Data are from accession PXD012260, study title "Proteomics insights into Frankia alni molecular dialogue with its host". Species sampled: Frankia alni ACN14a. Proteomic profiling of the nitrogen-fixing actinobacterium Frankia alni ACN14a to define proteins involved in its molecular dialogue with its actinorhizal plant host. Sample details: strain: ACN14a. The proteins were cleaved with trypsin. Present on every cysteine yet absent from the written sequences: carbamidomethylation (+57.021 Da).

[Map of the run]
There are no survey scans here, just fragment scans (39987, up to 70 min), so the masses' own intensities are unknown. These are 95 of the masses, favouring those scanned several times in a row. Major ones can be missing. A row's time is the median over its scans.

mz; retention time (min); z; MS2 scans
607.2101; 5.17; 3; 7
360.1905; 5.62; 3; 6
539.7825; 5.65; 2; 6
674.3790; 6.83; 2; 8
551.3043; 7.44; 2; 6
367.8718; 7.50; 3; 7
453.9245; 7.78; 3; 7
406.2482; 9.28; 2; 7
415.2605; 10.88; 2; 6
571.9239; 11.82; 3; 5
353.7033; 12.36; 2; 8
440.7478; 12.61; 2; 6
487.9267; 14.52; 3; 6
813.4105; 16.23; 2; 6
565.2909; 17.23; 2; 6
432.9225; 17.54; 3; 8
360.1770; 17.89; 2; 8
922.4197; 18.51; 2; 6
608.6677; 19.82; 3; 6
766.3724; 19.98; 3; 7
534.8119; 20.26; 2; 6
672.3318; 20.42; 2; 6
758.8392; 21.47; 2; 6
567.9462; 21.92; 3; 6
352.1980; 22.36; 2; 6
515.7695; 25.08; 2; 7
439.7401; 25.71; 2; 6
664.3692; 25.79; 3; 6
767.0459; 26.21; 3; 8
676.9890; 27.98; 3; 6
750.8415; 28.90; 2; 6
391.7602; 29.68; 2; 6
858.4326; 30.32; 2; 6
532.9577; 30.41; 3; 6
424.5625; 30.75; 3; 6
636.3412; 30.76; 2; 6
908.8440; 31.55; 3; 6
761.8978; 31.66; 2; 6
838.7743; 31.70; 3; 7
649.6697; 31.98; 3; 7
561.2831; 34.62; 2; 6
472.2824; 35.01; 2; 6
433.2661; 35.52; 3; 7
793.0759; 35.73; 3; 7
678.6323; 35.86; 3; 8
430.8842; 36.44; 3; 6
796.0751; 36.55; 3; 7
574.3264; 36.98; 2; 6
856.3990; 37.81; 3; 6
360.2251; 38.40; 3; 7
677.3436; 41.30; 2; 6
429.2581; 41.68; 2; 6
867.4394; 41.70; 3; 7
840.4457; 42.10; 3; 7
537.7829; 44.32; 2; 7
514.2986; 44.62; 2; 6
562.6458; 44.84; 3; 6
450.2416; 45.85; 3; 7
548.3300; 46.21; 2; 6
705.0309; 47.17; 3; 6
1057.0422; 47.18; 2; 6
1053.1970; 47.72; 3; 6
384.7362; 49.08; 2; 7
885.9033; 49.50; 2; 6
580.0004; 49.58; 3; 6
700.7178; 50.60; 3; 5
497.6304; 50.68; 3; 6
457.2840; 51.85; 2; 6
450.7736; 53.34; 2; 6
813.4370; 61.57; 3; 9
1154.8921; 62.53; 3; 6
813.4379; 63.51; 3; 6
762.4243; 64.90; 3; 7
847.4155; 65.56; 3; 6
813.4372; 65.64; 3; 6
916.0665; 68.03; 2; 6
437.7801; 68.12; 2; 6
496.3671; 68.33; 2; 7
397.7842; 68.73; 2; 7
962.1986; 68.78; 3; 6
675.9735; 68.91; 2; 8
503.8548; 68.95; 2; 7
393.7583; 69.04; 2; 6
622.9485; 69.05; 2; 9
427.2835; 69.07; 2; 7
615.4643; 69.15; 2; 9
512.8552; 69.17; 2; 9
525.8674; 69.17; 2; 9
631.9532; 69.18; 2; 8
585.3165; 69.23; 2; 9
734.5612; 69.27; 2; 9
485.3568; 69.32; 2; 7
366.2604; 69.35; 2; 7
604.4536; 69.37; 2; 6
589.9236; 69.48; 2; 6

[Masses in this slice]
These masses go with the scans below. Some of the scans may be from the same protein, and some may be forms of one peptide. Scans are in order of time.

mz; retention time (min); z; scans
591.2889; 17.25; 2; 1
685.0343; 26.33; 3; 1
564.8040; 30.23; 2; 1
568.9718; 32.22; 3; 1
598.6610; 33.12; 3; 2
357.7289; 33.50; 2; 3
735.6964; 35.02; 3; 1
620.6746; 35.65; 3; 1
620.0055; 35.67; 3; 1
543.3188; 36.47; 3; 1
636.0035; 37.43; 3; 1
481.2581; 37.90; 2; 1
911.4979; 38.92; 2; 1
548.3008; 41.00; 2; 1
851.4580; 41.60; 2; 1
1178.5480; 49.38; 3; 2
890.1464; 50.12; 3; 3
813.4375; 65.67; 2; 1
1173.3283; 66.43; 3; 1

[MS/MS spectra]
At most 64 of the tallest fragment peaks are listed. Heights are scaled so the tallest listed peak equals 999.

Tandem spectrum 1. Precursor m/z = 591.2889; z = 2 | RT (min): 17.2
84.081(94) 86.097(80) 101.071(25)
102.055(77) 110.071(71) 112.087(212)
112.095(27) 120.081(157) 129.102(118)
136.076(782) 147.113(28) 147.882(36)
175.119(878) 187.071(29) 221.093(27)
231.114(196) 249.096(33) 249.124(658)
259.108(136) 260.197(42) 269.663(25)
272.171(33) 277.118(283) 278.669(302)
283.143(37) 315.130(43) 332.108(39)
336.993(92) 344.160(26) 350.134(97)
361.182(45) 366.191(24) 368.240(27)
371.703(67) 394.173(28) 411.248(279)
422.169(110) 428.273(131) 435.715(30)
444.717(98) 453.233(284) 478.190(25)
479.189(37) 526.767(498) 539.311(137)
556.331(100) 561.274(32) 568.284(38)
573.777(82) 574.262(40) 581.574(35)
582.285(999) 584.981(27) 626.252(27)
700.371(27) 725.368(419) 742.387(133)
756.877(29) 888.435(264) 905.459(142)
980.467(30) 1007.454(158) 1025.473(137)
Assignment: EFYGEQPRR, 0.99
Source protein: Uncharacterized protein (FRAAL6094, Q0RCV6)
What each peak is: immonium Q at 101.071 | a1 at 102.055 | immonium R-17 at 112.087 | immonium F at 120.081 | immonium Y at 136.076 | y1 at 175.119 | int GE at 187.071 | int YG at 221.093 | a2 at 249.124 | b2-18 at 259.108 | b2 at 277.118 | y4^2 at 278.669 | int GEQ at 315.130 | int YGE at 350.134 | y6^2 at 371.703 | y3-17 at 411.248 | b3-18 at 422.169 | y3 at 428.273 | y7-17^2 at 444.717 | y7^2 at 453.233 | int YGEQ at 478.190 | b4-18 at 479.189 | y8^2 at 526.767 | y4 at 556.331 | parent-18^2 at 582.285 | b5 at 626.252 | y6-17 at 725.368 | y7-17 at 888.435 | y7 at 905.459 | b8 at 1007.454

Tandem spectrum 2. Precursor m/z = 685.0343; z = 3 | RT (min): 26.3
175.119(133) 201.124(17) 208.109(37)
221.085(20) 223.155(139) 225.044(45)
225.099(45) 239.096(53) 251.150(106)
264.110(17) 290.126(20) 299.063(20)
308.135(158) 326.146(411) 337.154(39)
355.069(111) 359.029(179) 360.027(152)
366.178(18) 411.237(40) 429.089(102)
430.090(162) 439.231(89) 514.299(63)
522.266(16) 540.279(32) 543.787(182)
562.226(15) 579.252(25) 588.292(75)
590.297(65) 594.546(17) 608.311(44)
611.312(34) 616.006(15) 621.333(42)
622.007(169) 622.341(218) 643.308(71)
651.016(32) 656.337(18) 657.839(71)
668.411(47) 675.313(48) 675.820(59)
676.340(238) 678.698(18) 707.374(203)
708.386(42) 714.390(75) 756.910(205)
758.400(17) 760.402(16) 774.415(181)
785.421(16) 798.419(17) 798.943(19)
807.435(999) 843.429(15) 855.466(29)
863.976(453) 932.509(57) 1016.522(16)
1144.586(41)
Assignment: unidentified

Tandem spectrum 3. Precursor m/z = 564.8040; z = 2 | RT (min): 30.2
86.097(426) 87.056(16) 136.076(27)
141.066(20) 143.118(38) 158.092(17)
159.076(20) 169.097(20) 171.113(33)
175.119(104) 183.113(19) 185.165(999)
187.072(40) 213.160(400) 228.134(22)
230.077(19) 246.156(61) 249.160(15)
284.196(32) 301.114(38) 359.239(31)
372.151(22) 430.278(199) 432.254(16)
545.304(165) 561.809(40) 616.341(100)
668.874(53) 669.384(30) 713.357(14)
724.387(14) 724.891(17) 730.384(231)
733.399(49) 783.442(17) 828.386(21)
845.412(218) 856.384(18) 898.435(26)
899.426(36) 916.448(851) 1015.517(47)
Assignment: LVADNADALAR, 0.99
Source protein: aldehyde dehydrogenase (NAD(+)) (aldH, Q0RHH2)
What each peak is: immonium L/I at 86.097 | immonium N at 87.056 | int VA-28 at 143.118 | y1-17 at 158.092 | int AD-28 at 159.076 | int VA at 171.113 | y1 at 175.119 | a2 at 185.165 | int AD at 187.072 | b2 at 213.160 | int DN at 230.077 | y2 at 246.156 | b3 at 284.196 | int ADN at 301.114 | y3 at 359.239 | int ADNA at 372.151 | y4 at 430.278 | y5 at 545.304 | y6 at 616.341 | y7-17 at 713.357 | y7 at 730.384 | y8-17 at 828.386 | y8 at 845.412 | y9-18 at 898.435 | y9-17 at 899.426 | y9 at 916.448 | y10 at 1015.517

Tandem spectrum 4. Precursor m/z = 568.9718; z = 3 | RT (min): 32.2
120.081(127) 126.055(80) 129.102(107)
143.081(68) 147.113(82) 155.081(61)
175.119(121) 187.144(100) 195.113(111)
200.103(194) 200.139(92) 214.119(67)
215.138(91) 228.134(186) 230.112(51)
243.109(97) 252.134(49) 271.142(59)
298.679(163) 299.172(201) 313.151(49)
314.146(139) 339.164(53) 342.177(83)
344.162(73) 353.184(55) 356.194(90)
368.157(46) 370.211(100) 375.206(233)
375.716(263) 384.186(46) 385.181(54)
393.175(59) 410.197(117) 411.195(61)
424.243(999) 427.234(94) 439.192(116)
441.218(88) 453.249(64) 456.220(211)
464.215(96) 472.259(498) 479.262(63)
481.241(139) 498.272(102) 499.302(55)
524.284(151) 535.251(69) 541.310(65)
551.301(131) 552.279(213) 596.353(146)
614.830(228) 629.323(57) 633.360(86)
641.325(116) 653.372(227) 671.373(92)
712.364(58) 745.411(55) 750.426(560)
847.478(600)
Assignment: ITGATAGSAQPPGPGGLPR, 0.90
Source protein: aldehyde dehydrogenase (NAD(+)) (aldH, Q0RHH2)
What each peak is: y1 at 175.119 | a2 at 187.144 | b2 at 215.138 | int GGL at 228.134 | int TGA at 230.112 | int PPG at 252.134 | y6^2 at 298.679 | y8^2 at 375.716 | int SAQP at 384.186 | y9^2 at 424.243 | int PGPGGL at 479.262 | y5 at 499.302 | y6 at 596.353 | b8-18 at 641.325 | y7 at 653.372 | b9-18 at 712.364 | y8 at 750.426 | y9 at 847.478

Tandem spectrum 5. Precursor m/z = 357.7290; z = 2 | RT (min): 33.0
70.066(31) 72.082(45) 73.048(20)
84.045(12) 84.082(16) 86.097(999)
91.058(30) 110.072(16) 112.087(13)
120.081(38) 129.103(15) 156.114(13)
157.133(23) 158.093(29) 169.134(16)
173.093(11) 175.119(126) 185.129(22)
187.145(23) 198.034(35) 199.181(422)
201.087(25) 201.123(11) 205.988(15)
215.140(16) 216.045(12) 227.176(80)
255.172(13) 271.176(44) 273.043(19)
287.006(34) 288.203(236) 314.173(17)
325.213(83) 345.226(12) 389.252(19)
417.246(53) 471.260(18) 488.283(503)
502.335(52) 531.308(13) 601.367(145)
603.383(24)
Assignment: no peptide assigned

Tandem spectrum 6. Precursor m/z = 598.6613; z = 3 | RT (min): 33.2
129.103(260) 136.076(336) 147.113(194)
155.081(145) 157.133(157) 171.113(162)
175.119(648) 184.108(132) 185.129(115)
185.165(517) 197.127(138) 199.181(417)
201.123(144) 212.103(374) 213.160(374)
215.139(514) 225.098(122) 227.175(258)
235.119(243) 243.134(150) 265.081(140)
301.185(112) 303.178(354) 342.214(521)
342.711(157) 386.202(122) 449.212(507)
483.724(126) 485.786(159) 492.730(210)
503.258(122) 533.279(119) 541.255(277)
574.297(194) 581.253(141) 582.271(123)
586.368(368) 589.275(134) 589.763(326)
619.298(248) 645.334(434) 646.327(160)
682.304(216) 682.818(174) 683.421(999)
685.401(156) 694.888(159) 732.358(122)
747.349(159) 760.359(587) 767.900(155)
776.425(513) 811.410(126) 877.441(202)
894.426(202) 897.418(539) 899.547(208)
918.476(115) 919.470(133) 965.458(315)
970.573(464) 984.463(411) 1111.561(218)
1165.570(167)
Assignment: EIYSVREPHPGGILAR, 0.90
Source protein: Uncharacterized protein (FRAAL6094, Q0RCV6)
What each peak is: immonium Y at 136.076 | y1 at 175.119 | int PGG at 212.103 | a2 at 215.139 | b2 at 243.134 | y7^2 at 342.214 | y6 at 586.368 | y7 at 683.421 | y13^2 at 694.888 | y14^2 at 776.425 | b7 at 877.441 | b9 at 1111.561

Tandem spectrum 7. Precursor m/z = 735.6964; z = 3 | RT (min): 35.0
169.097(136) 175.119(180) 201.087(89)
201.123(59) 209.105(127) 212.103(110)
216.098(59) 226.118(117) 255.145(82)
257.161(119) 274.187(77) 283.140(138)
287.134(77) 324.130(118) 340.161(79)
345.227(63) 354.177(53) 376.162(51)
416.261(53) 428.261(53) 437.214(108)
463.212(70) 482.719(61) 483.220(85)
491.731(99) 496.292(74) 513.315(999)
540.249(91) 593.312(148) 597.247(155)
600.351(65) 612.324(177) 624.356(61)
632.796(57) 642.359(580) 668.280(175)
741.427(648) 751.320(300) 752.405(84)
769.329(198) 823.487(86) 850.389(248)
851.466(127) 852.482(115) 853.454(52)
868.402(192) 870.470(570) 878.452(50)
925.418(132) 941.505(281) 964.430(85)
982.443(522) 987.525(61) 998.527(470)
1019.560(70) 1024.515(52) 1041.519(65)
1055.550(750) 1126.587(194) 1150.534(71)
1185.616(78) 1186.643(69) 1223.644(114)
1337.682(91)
Assignment: AHDLCATVGGPAGGAEVEPAAVR, 0.99
Source protein: aldehyde dehydrogenase (NAD(+)) (aldH, Q0RHH2)
What each peak is: int PA at 169.097 | y1 at 175.119 | int AE at 201.087 | int TV at 201.123 | b2 at 209.105 | int GGP at 212.103 | int GPA at 226.118 | y5^2 at 257.161 | y2 at 274.187 | int GGPA at 283.140 | b3 at 324.130 | y3 at 345.227 | int PAGGA at 354.177 | b7-18^2 at 376.162 | y4 at 416.261 | b4 at 437.214 | b9^2 at 463.212 | b10-18^2 at 482.719 | int PAGGAE at 483.220 | b10^2 at 491.731 | y5-17 at 496.292 | y5 at 513.315 | b11^2 at 540.249 | b5 at 597.247 | y13^2 at 612.324 | y6-18 at 624.356 | b14^2 at 632.796 | y6 at 642.359 | b6 at 668.280 | y7 at 741.427 | b7-18 at 751.320 | b7 at 769.329 | b8-18 at 850.389 | y8-17 at 853.454 | b8 at 868.402 | y8 at 870.470 | b9 at 925.418 | y9 at 941.505 | b10-18 at 964.430 | b10 at 982.443 | y10 at 998.527 | y11 at 1055.550 | y12 at 1126.587 | b12 at 1150.534 | y13 at 1223.644 | y15 at 1337.682

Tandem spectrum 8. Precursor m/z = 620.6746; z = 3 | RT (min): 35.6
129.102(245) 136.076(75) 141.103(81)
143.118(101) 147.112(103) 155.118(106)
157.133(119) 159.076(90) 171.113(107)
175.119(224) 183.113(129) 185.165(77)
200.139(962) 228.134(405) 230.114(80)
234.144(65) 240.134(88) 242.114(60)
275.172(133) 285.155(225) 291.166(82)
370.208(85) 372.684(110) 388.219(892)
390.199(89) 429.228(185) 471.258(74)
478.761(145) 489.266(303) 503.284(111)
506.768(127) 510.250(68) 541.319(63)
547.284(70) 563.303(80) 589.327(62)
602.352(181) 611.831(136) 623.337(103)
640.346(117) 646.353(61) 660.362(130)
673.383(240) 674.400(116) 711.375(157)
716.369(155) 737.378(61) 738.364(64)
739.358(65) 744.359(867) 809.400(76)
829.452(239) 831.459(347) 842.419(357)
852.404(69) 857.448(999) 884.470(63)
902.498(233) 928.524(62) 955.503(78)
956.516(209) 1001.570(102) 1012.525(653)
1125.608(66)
Assignment: RLDSSGGAIVASAAITPGSK at M+2, 0.99
Source protein: NADH-quinone oxidoreductase subunit N (nuoN, Q0RRV5)
What each peak is: y1-18 at 129.102 | int VA-28 at 143.118 | y1 at 147.112 | int AS at 159.076 | int VA at 171.113 | int ASA at 230.114 | y2 at 234.144 | int PGS at 242.114 | y3 at 291.166 | y4-18 at 370.208 | b8^2 at 372.684 | y4 at 388.219 | b9^2 at 429.228 | y5-18 at 471.258 | b10^2 at 478.761 | y5 at 489.266 | y6 at 602.352 | y7 at 673.383 | a8 at 716.369 | b8 at 744.359 | a9 at 829.452 | y9 at 831.459 | b9 at 857.448 | y10 at 902.498 | a10 at 928.524 | b10 at 956.516 | y11 at 1001.570

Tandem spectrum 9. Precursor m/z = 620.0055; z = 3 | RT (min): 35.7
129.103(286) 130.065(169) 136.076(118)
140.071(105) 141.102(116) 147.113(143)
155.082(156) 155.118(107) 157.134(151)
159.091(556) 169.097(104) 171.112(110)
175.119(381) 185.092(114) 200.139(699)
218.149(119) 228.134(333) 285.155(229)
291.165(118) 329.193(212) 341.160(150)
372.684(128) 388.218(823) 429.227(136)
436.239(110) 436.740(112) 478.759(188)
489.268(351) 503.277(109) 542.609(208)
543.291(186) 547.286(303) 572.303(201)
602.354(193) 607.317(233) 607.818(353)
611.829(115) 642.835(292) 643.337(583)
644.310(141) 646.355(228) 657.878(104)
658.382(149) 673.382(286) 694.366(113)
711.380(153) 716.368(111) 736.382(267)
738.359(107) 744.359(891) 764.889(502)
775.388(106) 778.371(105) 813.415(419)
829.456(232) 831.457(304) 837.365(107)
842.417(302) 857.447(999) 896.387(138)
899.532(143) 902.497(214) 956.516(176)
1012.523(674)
Assignment: RLDSSGGAIVASAAITPGSK, 0.99
Source protein: NADH-quinone oxidoreductase subunit N (nuoN, Q0RRV5)
What each peak is: y1-18 at 129.103 | y1 at 147.113 | y3 at 291.165 | b8^2 at 372.684 | y4 at 388.218 | b9^2 at 429.227 | b10^2 at 478.759 | y5 at 489.268 | y6 at 602.354 | y7 at 673.382 | a8 at 716.368 | b8 at 744.359 | a9 at 829.456 | y9 at 831.457 | b9 at 857.447 | y10 at 902.497 | b10 at 956.516
Probably co-isolated: NIGIMAHIDAGK (2+), giving b2 at 228.134 | b3 at 285.155 | y7 at 711.380 | y8 at 842.417 | y10 at 1012.523

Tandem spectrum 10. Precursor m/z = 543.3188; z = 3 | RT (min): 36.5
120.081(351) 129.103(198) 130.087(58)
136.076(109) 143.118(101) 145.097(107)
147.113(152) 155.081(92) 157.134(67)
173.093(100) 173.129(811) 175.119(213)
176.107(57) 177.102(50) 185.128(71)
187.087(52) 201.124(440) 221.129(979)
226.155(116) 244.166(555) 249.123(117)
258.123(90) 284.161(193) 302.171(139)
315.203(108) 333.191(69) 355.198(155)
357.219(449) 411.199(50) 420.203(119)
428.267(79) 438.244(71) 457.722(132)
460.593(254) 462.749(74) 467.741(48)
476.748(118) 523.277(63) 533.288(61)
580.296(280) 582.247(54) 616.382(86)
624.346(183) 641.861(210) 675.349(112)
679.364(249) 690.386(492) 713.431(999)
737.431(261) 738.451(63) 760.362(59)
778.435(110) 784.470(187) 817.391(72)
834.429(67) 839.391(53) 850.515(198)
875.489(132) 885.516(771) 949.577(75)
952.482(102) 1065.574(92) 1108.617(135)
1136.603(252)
Assignment: RVPEAALLVVGGGPHR, 0.90
Source protein: Glycosyl transferase (FRAAL5099, Q0RFK4)
What each peak is: b2-17^2 at 120.081 | y1 at 175.119 | y5 at 523.277 | y6 at 580.296 | b6 at 624.346 | y7 at 679.364 | b7 at 737.431 | y8 at 778.435 | b8 at 850.515 | b9 at 949.577

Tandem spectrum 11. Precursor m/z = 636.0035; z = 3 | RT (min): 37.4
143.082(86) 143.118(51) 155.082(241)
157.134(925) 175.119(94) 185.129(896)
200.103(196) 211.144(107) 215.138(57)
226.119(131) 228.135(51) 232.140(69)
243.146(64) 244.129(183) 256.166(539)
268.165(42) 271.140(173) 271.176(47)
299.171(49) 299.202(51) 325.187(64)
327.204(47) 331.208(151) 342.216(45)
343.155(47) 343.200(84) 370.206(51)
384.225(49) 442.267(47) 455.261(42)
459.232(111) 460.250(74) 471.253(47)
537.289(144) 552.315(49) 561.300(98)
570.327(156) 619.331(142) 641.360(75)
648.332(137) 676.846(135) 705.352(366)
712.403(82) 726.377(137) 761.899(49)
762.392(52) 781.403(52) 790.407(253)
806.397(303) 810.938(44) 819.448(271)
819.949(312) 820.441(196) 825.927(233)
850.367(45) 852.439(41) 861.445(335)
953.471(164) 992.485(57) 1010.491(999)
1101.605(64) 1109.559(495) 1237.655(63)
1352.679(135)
Assignment: ALAAGAVDKVGFTGSTEVGR, 0.99
Source protein: aldehyde dehydrogenase (NAD(+)) (aldH, Q0RHH2)
What each peak is: int AA at 143.082 | a2 at 157.134 | y1 at 175.119 | b2 at 185.129 | int AAG at 200.103 | int GAV at 228.135 | y2 at 232.140 | int DK at 244.129 | b3 at 256.166 | int AAGA at 271.140 | int AGAV at 299.171 | b4 at 327.204 | y3 at 331.208 | int VDK at 343.200 | b5 at 384.225 | int VDKV at 442.267 | b6 at 455.261 | y4 at 460.250 | y5 at 561.300 | y12^2 at 619.331 | y6 at 648.332 | y13^2 at 676.846 | y7 at 705.352 | y14^2 at 726.377 | y15^2 at 761.899 | y16-18^2 at 781.403 | y16^2 at 790.407 | y8 at 806.397 | y17^2 at 825.927 | y18-18^2 at 852.439 | y18^2 at 861.445 | y9 at 953.471 | y10-18 at 992.485 | y10 at 1010.491 | y11 at 1109.559 | y12 at 1237.655 | y13 at 1352.679

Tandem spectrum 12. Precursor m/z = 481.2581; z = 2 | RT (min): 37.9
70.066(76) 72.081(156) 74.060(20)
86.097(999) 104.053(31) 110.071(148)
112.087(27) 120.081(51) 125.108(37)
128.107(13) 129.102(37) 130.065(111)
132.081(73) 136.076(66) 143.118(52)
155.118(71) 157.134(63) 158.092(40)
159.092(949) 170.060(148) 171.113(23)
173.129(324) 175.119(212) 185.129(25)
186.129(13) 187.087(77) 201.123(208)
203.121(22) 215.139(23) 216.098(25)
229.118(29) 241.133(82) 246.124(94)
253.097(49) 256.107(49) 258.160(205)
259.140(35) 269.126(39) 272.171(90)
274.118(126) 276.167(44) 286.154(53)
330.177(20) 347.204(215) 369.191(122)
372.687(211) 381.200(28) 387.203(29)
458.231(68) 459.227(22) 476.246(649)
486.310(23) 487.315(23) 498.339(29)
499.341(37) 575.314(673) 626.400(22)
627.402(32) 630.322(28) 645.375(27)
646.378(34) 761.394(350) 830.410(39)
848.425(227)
Assignment: LSWVEATR, 0.99
Source protein: Uncharacterized protein (FRAAL6094, Q0RCV6)
What each peak is: immonium V at 72.081 | immonium T at 74.060 | immonium L/I at 86.097 | immonium R-17 at 112.087 | y1-17 at 158.092 | immonium W at 159.092 | a2 at 173.129 | y1 at 175.119 | b2 at 201.123 | int VE at 229.118 | int SW-28 at 246.124 | int SW-18 at 256.107 | int WV-28 at 258.160 | y2-17 at 259.140 | int SW at 274.118 | y2 at 276.167 | int WV at 286.154 | y3-17 at 330.177 | y3 at 347.204 | b3-18 at 369.191 | y6-17^2 at 372.687 | y6^2 at 381.200 | b3 at 387.203 | y4-18 at 458.231 | y4 at 476.246 | y5 at 575.314 | y6 at 761.394 | y7-18 at 830.410 | y7 at 848.425

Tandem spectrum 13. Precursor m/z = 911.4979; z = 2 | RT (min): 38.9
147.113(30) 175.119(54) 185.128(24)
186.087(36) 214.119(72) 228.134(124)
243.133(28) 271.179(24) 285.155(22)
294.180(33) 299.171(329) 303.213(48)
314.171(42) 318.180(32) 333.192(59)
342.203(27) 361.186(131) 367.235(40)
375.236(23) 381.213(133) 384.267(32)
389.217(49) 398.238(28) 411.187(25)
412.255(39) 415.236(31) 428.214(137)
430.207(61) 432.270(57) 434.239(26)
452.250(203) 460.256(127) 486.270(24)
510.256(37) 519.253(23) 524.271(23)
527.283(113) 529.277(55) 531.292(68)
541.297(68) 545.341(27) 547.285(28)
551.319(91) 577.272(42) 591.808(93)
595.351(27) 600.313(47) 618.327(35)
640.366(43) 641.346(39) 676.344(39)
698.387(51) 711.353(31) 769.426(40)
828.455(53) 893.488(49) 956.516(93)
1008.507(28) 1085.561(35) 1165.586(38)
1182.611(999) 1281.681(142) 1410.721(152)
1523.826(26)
Assignment: unknown
A peptide near this m/z would explain some peaks: INAIEVPEGAGPELEKR (2+), giving y1 at 175.119 | b2 at 228.134 | b3 at 299.171 | y2 at 303.213 | b4 at 412.255 | b5 at 541.297 | y4 at 545.341 | b6 at 640.366 | y7 at 828.455 | y9 at 956.516 | y10 at 1085.561 | y11 at 1182.611 | y12 at 1281.681 | y13 at 1410.721

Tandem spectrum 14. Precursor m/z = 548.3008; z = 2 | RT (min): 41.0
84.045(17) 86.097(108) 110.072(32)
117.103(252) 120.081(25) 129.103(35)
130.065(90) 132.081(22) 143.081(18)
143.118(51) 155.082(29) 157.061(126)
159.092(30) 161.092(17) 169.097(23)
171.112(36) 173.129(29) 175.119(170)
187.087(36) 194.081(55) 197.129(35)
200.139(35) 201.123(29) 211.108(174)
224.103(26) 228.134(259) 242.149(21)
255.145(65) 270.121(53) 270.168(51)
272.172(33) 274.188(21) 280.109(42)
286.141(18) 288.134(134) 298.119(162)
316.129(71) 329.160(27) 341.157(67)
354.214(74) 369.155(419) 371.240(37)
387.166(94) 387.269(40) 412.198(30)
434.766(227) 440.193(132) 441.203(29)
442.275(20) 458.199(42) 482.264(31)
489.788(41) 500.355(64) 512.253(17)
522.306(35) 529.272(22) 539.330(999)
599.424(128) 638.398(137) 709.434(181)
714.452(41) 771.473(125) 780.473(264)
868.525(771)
Assignment: EWAAVPAPVR, 0.99
Source protein: aldehyde dehydrogenase (NAD(+)) (aldH, Q0RHH2)
What each peak is: immonium E-18 at 84.045 | int AA at 143.081 | int AV-28 at 143.118 | immonium W at 159.092 | int PA at 169.097 | int AV at 171.112 | y1 at 175.119 | int VP at 197.129 | int AAV at 242.149 | y5^2 at 270.168 | y2 at 274.188 | a2 at 288.134 | b2-18 at 298.119 | b2 at 316.129 | int WAA at 329.160 | y3-17 at 354.214 | b3-18 at 369.155 | y3 at 371.240 | b3 at 387.166 | b4-18 at 440.193 | y4 at 442.275 | b4 at 458.199 | y5-17 at 522.306 | y5 at 539.330 | y6 at 638.398 | y7 at 709.434 | y8 at 780.473
Probably co-isolated: VQPGDVIIVR (2+), giving b2 at 228.134 | y3 at 387.269 | y4 at 500.355 | y5 at 599.424 | y6 at 714.452 | y7 at 771.473 | y8 at 868.525

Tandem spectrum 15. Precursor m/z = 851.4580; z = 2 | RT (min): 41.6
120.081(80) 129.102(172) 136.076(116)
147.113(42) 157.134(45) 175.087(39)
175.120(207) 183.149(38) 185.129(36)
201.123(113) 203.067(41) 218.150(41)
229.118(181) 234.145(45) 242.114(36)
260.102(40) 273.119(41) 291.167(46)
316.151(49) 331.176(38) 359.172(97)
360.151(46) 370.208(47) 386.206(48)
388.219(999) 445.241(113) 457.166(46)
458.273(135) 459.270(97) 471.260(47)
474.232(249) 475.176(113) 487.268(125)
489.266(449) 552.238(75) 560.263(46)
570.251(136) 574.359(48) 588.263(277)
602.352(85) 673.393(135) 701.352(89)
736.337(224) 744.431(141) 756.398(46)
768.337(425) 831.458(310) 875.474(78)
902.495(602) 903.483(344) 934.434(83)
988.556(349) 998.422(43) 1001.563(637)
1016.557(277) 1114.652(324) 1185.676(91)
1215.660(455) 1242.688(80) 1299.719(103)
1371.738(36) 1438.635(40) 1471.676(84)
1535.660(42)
Compared with scan 9, the neutral mass is about 156.09 Da lighter. Shared peaks include that scan's y1, y3, y4, y5, y6, y7, y9 and y10. Moved by the same mass: scan 9's b8 to 588.263 (b7 here), b9 to 701.352 (b8 here).
Assignment: LDSSGGAIVASAAITPGSK, 0.99
Source protein: NADH-quinone oxidoreductase subunit N (nuoN, Q0RRV5)
What each peak is: y1-18 at 129.102 | y1 at 147.113 | int AI-28 at 157.134 | int AI at 185.129 | a2 at 201.123 | int DS at 203.067 | b2 at 229.118 | y2 at 234.145 | int PGS at 242.114 | int SGGA at 273.119 | y3 at 291.167 | b3 at 316.151 | y4-18 at 370.208 | y4 at 388.219 | y5-18 at 471.260 | y5 at 489.266 | b7-18 at 570.251 | b7 at 588.263 | y6 at 602.352 | y7 at 673.393 | b8 at 701.352 | y8 at 744.431 | y9 at 831.458 | y10 at 902.495 | y11 at 1001.563 | y12 at 1114.652 | y13 at 1185.676 | y15 at 1299.719

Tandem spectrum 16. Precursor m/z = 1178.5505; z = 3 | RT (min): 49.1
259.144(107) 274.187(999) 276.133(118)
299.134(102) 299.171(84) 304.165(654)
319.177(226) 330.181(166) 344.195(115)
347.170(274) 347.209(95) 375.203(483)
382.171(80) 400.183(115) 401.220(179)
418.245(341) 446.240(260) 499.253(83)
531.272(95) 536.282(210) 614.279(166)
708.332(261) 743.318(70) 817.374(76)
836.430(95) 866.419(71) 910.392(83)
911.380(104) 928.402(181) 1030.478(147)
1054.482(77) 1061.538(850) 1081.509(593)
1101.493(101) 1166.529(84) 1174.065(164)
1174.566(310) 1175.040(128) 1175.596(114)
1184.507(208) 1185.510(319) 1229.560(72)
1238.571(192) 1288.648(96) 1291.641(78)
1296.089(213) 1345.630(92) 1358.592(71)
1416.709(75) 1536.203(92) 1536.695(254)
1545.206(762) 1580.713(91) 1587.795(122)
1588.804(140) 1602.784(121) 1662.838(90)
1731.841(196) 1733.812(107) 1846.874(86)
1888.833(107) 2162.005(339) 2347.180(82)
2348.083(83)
Assignment: unknown

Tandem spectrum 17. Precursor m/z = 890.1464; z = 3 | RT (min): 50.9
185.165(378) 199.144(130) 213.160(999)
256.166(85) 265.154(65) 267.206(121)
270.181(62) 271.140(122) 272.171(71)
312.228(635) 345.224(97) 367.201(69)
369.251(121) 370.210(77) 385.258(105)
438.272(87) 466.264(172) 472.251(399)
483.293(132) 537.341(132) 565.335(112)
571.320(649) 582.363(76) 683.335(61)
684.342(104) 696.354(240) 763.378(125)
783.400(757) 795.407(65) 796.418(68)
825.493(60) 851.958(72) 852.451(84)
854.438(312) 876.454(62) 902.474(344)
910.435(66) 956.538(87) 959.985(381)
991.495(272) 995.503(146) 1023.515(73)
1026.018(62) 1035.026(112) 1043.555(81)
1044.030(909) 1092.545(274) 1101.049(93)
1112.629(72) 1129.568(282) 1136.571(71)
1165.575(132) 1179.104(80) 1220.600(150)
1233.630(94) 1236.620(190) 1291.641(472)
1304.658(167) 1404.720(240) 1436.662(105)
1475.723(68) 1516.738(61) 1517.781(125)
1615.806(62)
Assignment: unassigned

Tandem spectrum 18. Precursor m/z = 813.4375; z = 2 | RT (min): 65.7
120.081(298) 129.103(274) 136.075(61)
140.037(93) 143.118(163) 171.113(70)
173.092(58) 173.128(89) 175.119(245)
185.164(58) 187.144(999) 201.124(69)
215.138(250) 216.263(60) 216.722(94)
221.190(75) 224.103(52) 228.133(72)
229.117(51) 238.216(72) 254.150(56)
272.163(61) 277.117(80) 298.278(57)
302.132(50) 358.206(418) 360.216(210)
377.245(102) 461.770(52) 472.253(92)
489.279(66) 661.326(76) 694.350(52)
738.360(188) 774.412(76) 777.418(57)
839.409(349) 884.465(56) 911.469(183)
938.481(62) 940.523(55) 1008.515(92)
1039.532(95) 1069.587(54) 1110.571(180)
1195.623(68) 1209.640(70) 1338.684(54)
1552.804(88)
Assignment: unknown
A peptide near this m/z would explain some peaks: TIGGETLTLTLEVAQHIGDNTVR (3+), giving y1 at 175.119 | b2 at 215.138 | y4 at 489.279 | y6 at 661.326 | y7 at 774.412 | y8 at 911.469 | y9 at 1039.532 | y10 at 1110.571 | y11 at 1209.640 | y12 at 1338.684 | y14 at 1552.804

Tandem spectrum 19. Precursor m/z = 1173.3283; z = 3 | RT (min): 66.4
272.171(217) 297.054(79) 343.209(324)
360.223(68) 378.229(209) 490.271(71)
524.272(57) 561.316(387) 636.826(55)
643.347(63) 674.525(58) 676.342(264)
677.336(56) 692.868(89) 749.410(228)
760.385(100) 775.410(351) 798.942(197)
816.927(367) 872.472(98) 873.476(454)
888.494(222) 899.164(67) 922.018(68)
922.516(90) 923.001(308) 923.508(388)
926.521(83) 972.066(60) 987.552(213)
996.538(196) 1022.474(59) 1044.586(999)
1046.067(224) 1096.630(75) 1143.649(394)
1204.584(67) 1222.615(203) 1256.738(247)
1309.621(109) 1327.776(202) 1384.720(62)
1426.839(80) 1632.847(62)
Assignment: FTPPSIEYSSLSPLLIVFVVALVGVLVDAFAPR at M+1, 0.99
Source protein: NADH-quinone oxidoreductase subunit N (nuoN, Q0RRV5)
What each peak is: y2 at 272.171 | y3 at 343.209 | y4 at 490.271 | int PPSIE at 524.272 | y5 at 561.316 | b6 at 643.347 | y6 at 676.342 | y7 at 775.410 | y8 at 888.494 | y9 at 987.552 | b9 at 1022.474 | y10 at 1044.586 | y11 at 1143.649 | b11-18 at 1204.584 | b11 at 1222.615 | y12 at 1256.738 | b12 at 1309.621 | y13 at 1327.776 | y14 at 1426.839 | b15 at 1632.847

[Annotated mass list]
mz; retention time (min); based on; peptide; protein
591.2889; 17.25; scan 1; EFYGEQPRR; Uncharacterized protein (Q0RCV6)
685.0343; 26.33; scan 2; no label; -
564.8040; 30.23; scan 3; LVADNADALAR; aldH
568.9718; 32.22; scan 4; ITGATAGSAQPPGPGGLPR; aldH
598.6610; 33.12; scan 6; EIYSVREPHPGGILAR; Uncharacterized protein (Q0RCV6)
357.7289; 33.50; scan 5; no label; -
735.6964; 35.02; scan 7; AHDLCATVGGPAGGAEVEPAAVR; aldH
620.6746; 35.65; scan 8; RLDSSGGAIVASAAITPGSK at M+2; nuoN
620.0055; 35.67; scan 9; RLDSSGGAIVASAAITPGSK; nuoN
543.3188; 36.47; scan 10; RVPEAALLVVGGGPHR; Glycosyl transferase (Q0RFK4)
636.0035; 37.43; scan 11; ALAAGAVDKVGFTGSTEVGR; aldH
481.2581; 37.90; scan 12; LSWVEATR; Uncharacterized protein (Q0RCV6)
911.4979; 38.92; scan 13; no label; -
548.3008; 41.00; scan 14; EWAAVPAPVR; aldH
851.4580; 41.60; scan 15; LDSSGGAIVASAAITPGSK; nuoN
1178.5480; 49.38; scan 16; no label; -
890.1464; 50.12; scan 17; no label; -
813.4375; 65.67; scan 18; no label; -
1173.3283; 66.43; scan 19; FTPPSIEYSSLSPLLIVFVVALVGVLVDAFAPR at M+1; nuoN

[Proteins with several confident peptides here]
- Scans 1, 6 and 12: 3 peptides of Uncharacterized protein (FRAAL6094, Q0RCV6). These scans cover residues 5-13 and 37-60 of its 122 residues.
- Scans 3, 4, 7, 11 and 14: 5 peptides of aldehyde dehydrogenase (NAD(+)) (aldH, Q0RHH2). These scans cover residues 17-39, 77-86, 96-106, 237-256 and 378-396 of its 553 residues.
- Scans 8, 9, 15 and 19: 3 peptides of NADH-quinone oxidoreductase subunit N (nuoN, Q0RRV5). These scans cover residues 15-47 and 112-131 of its 524 residues.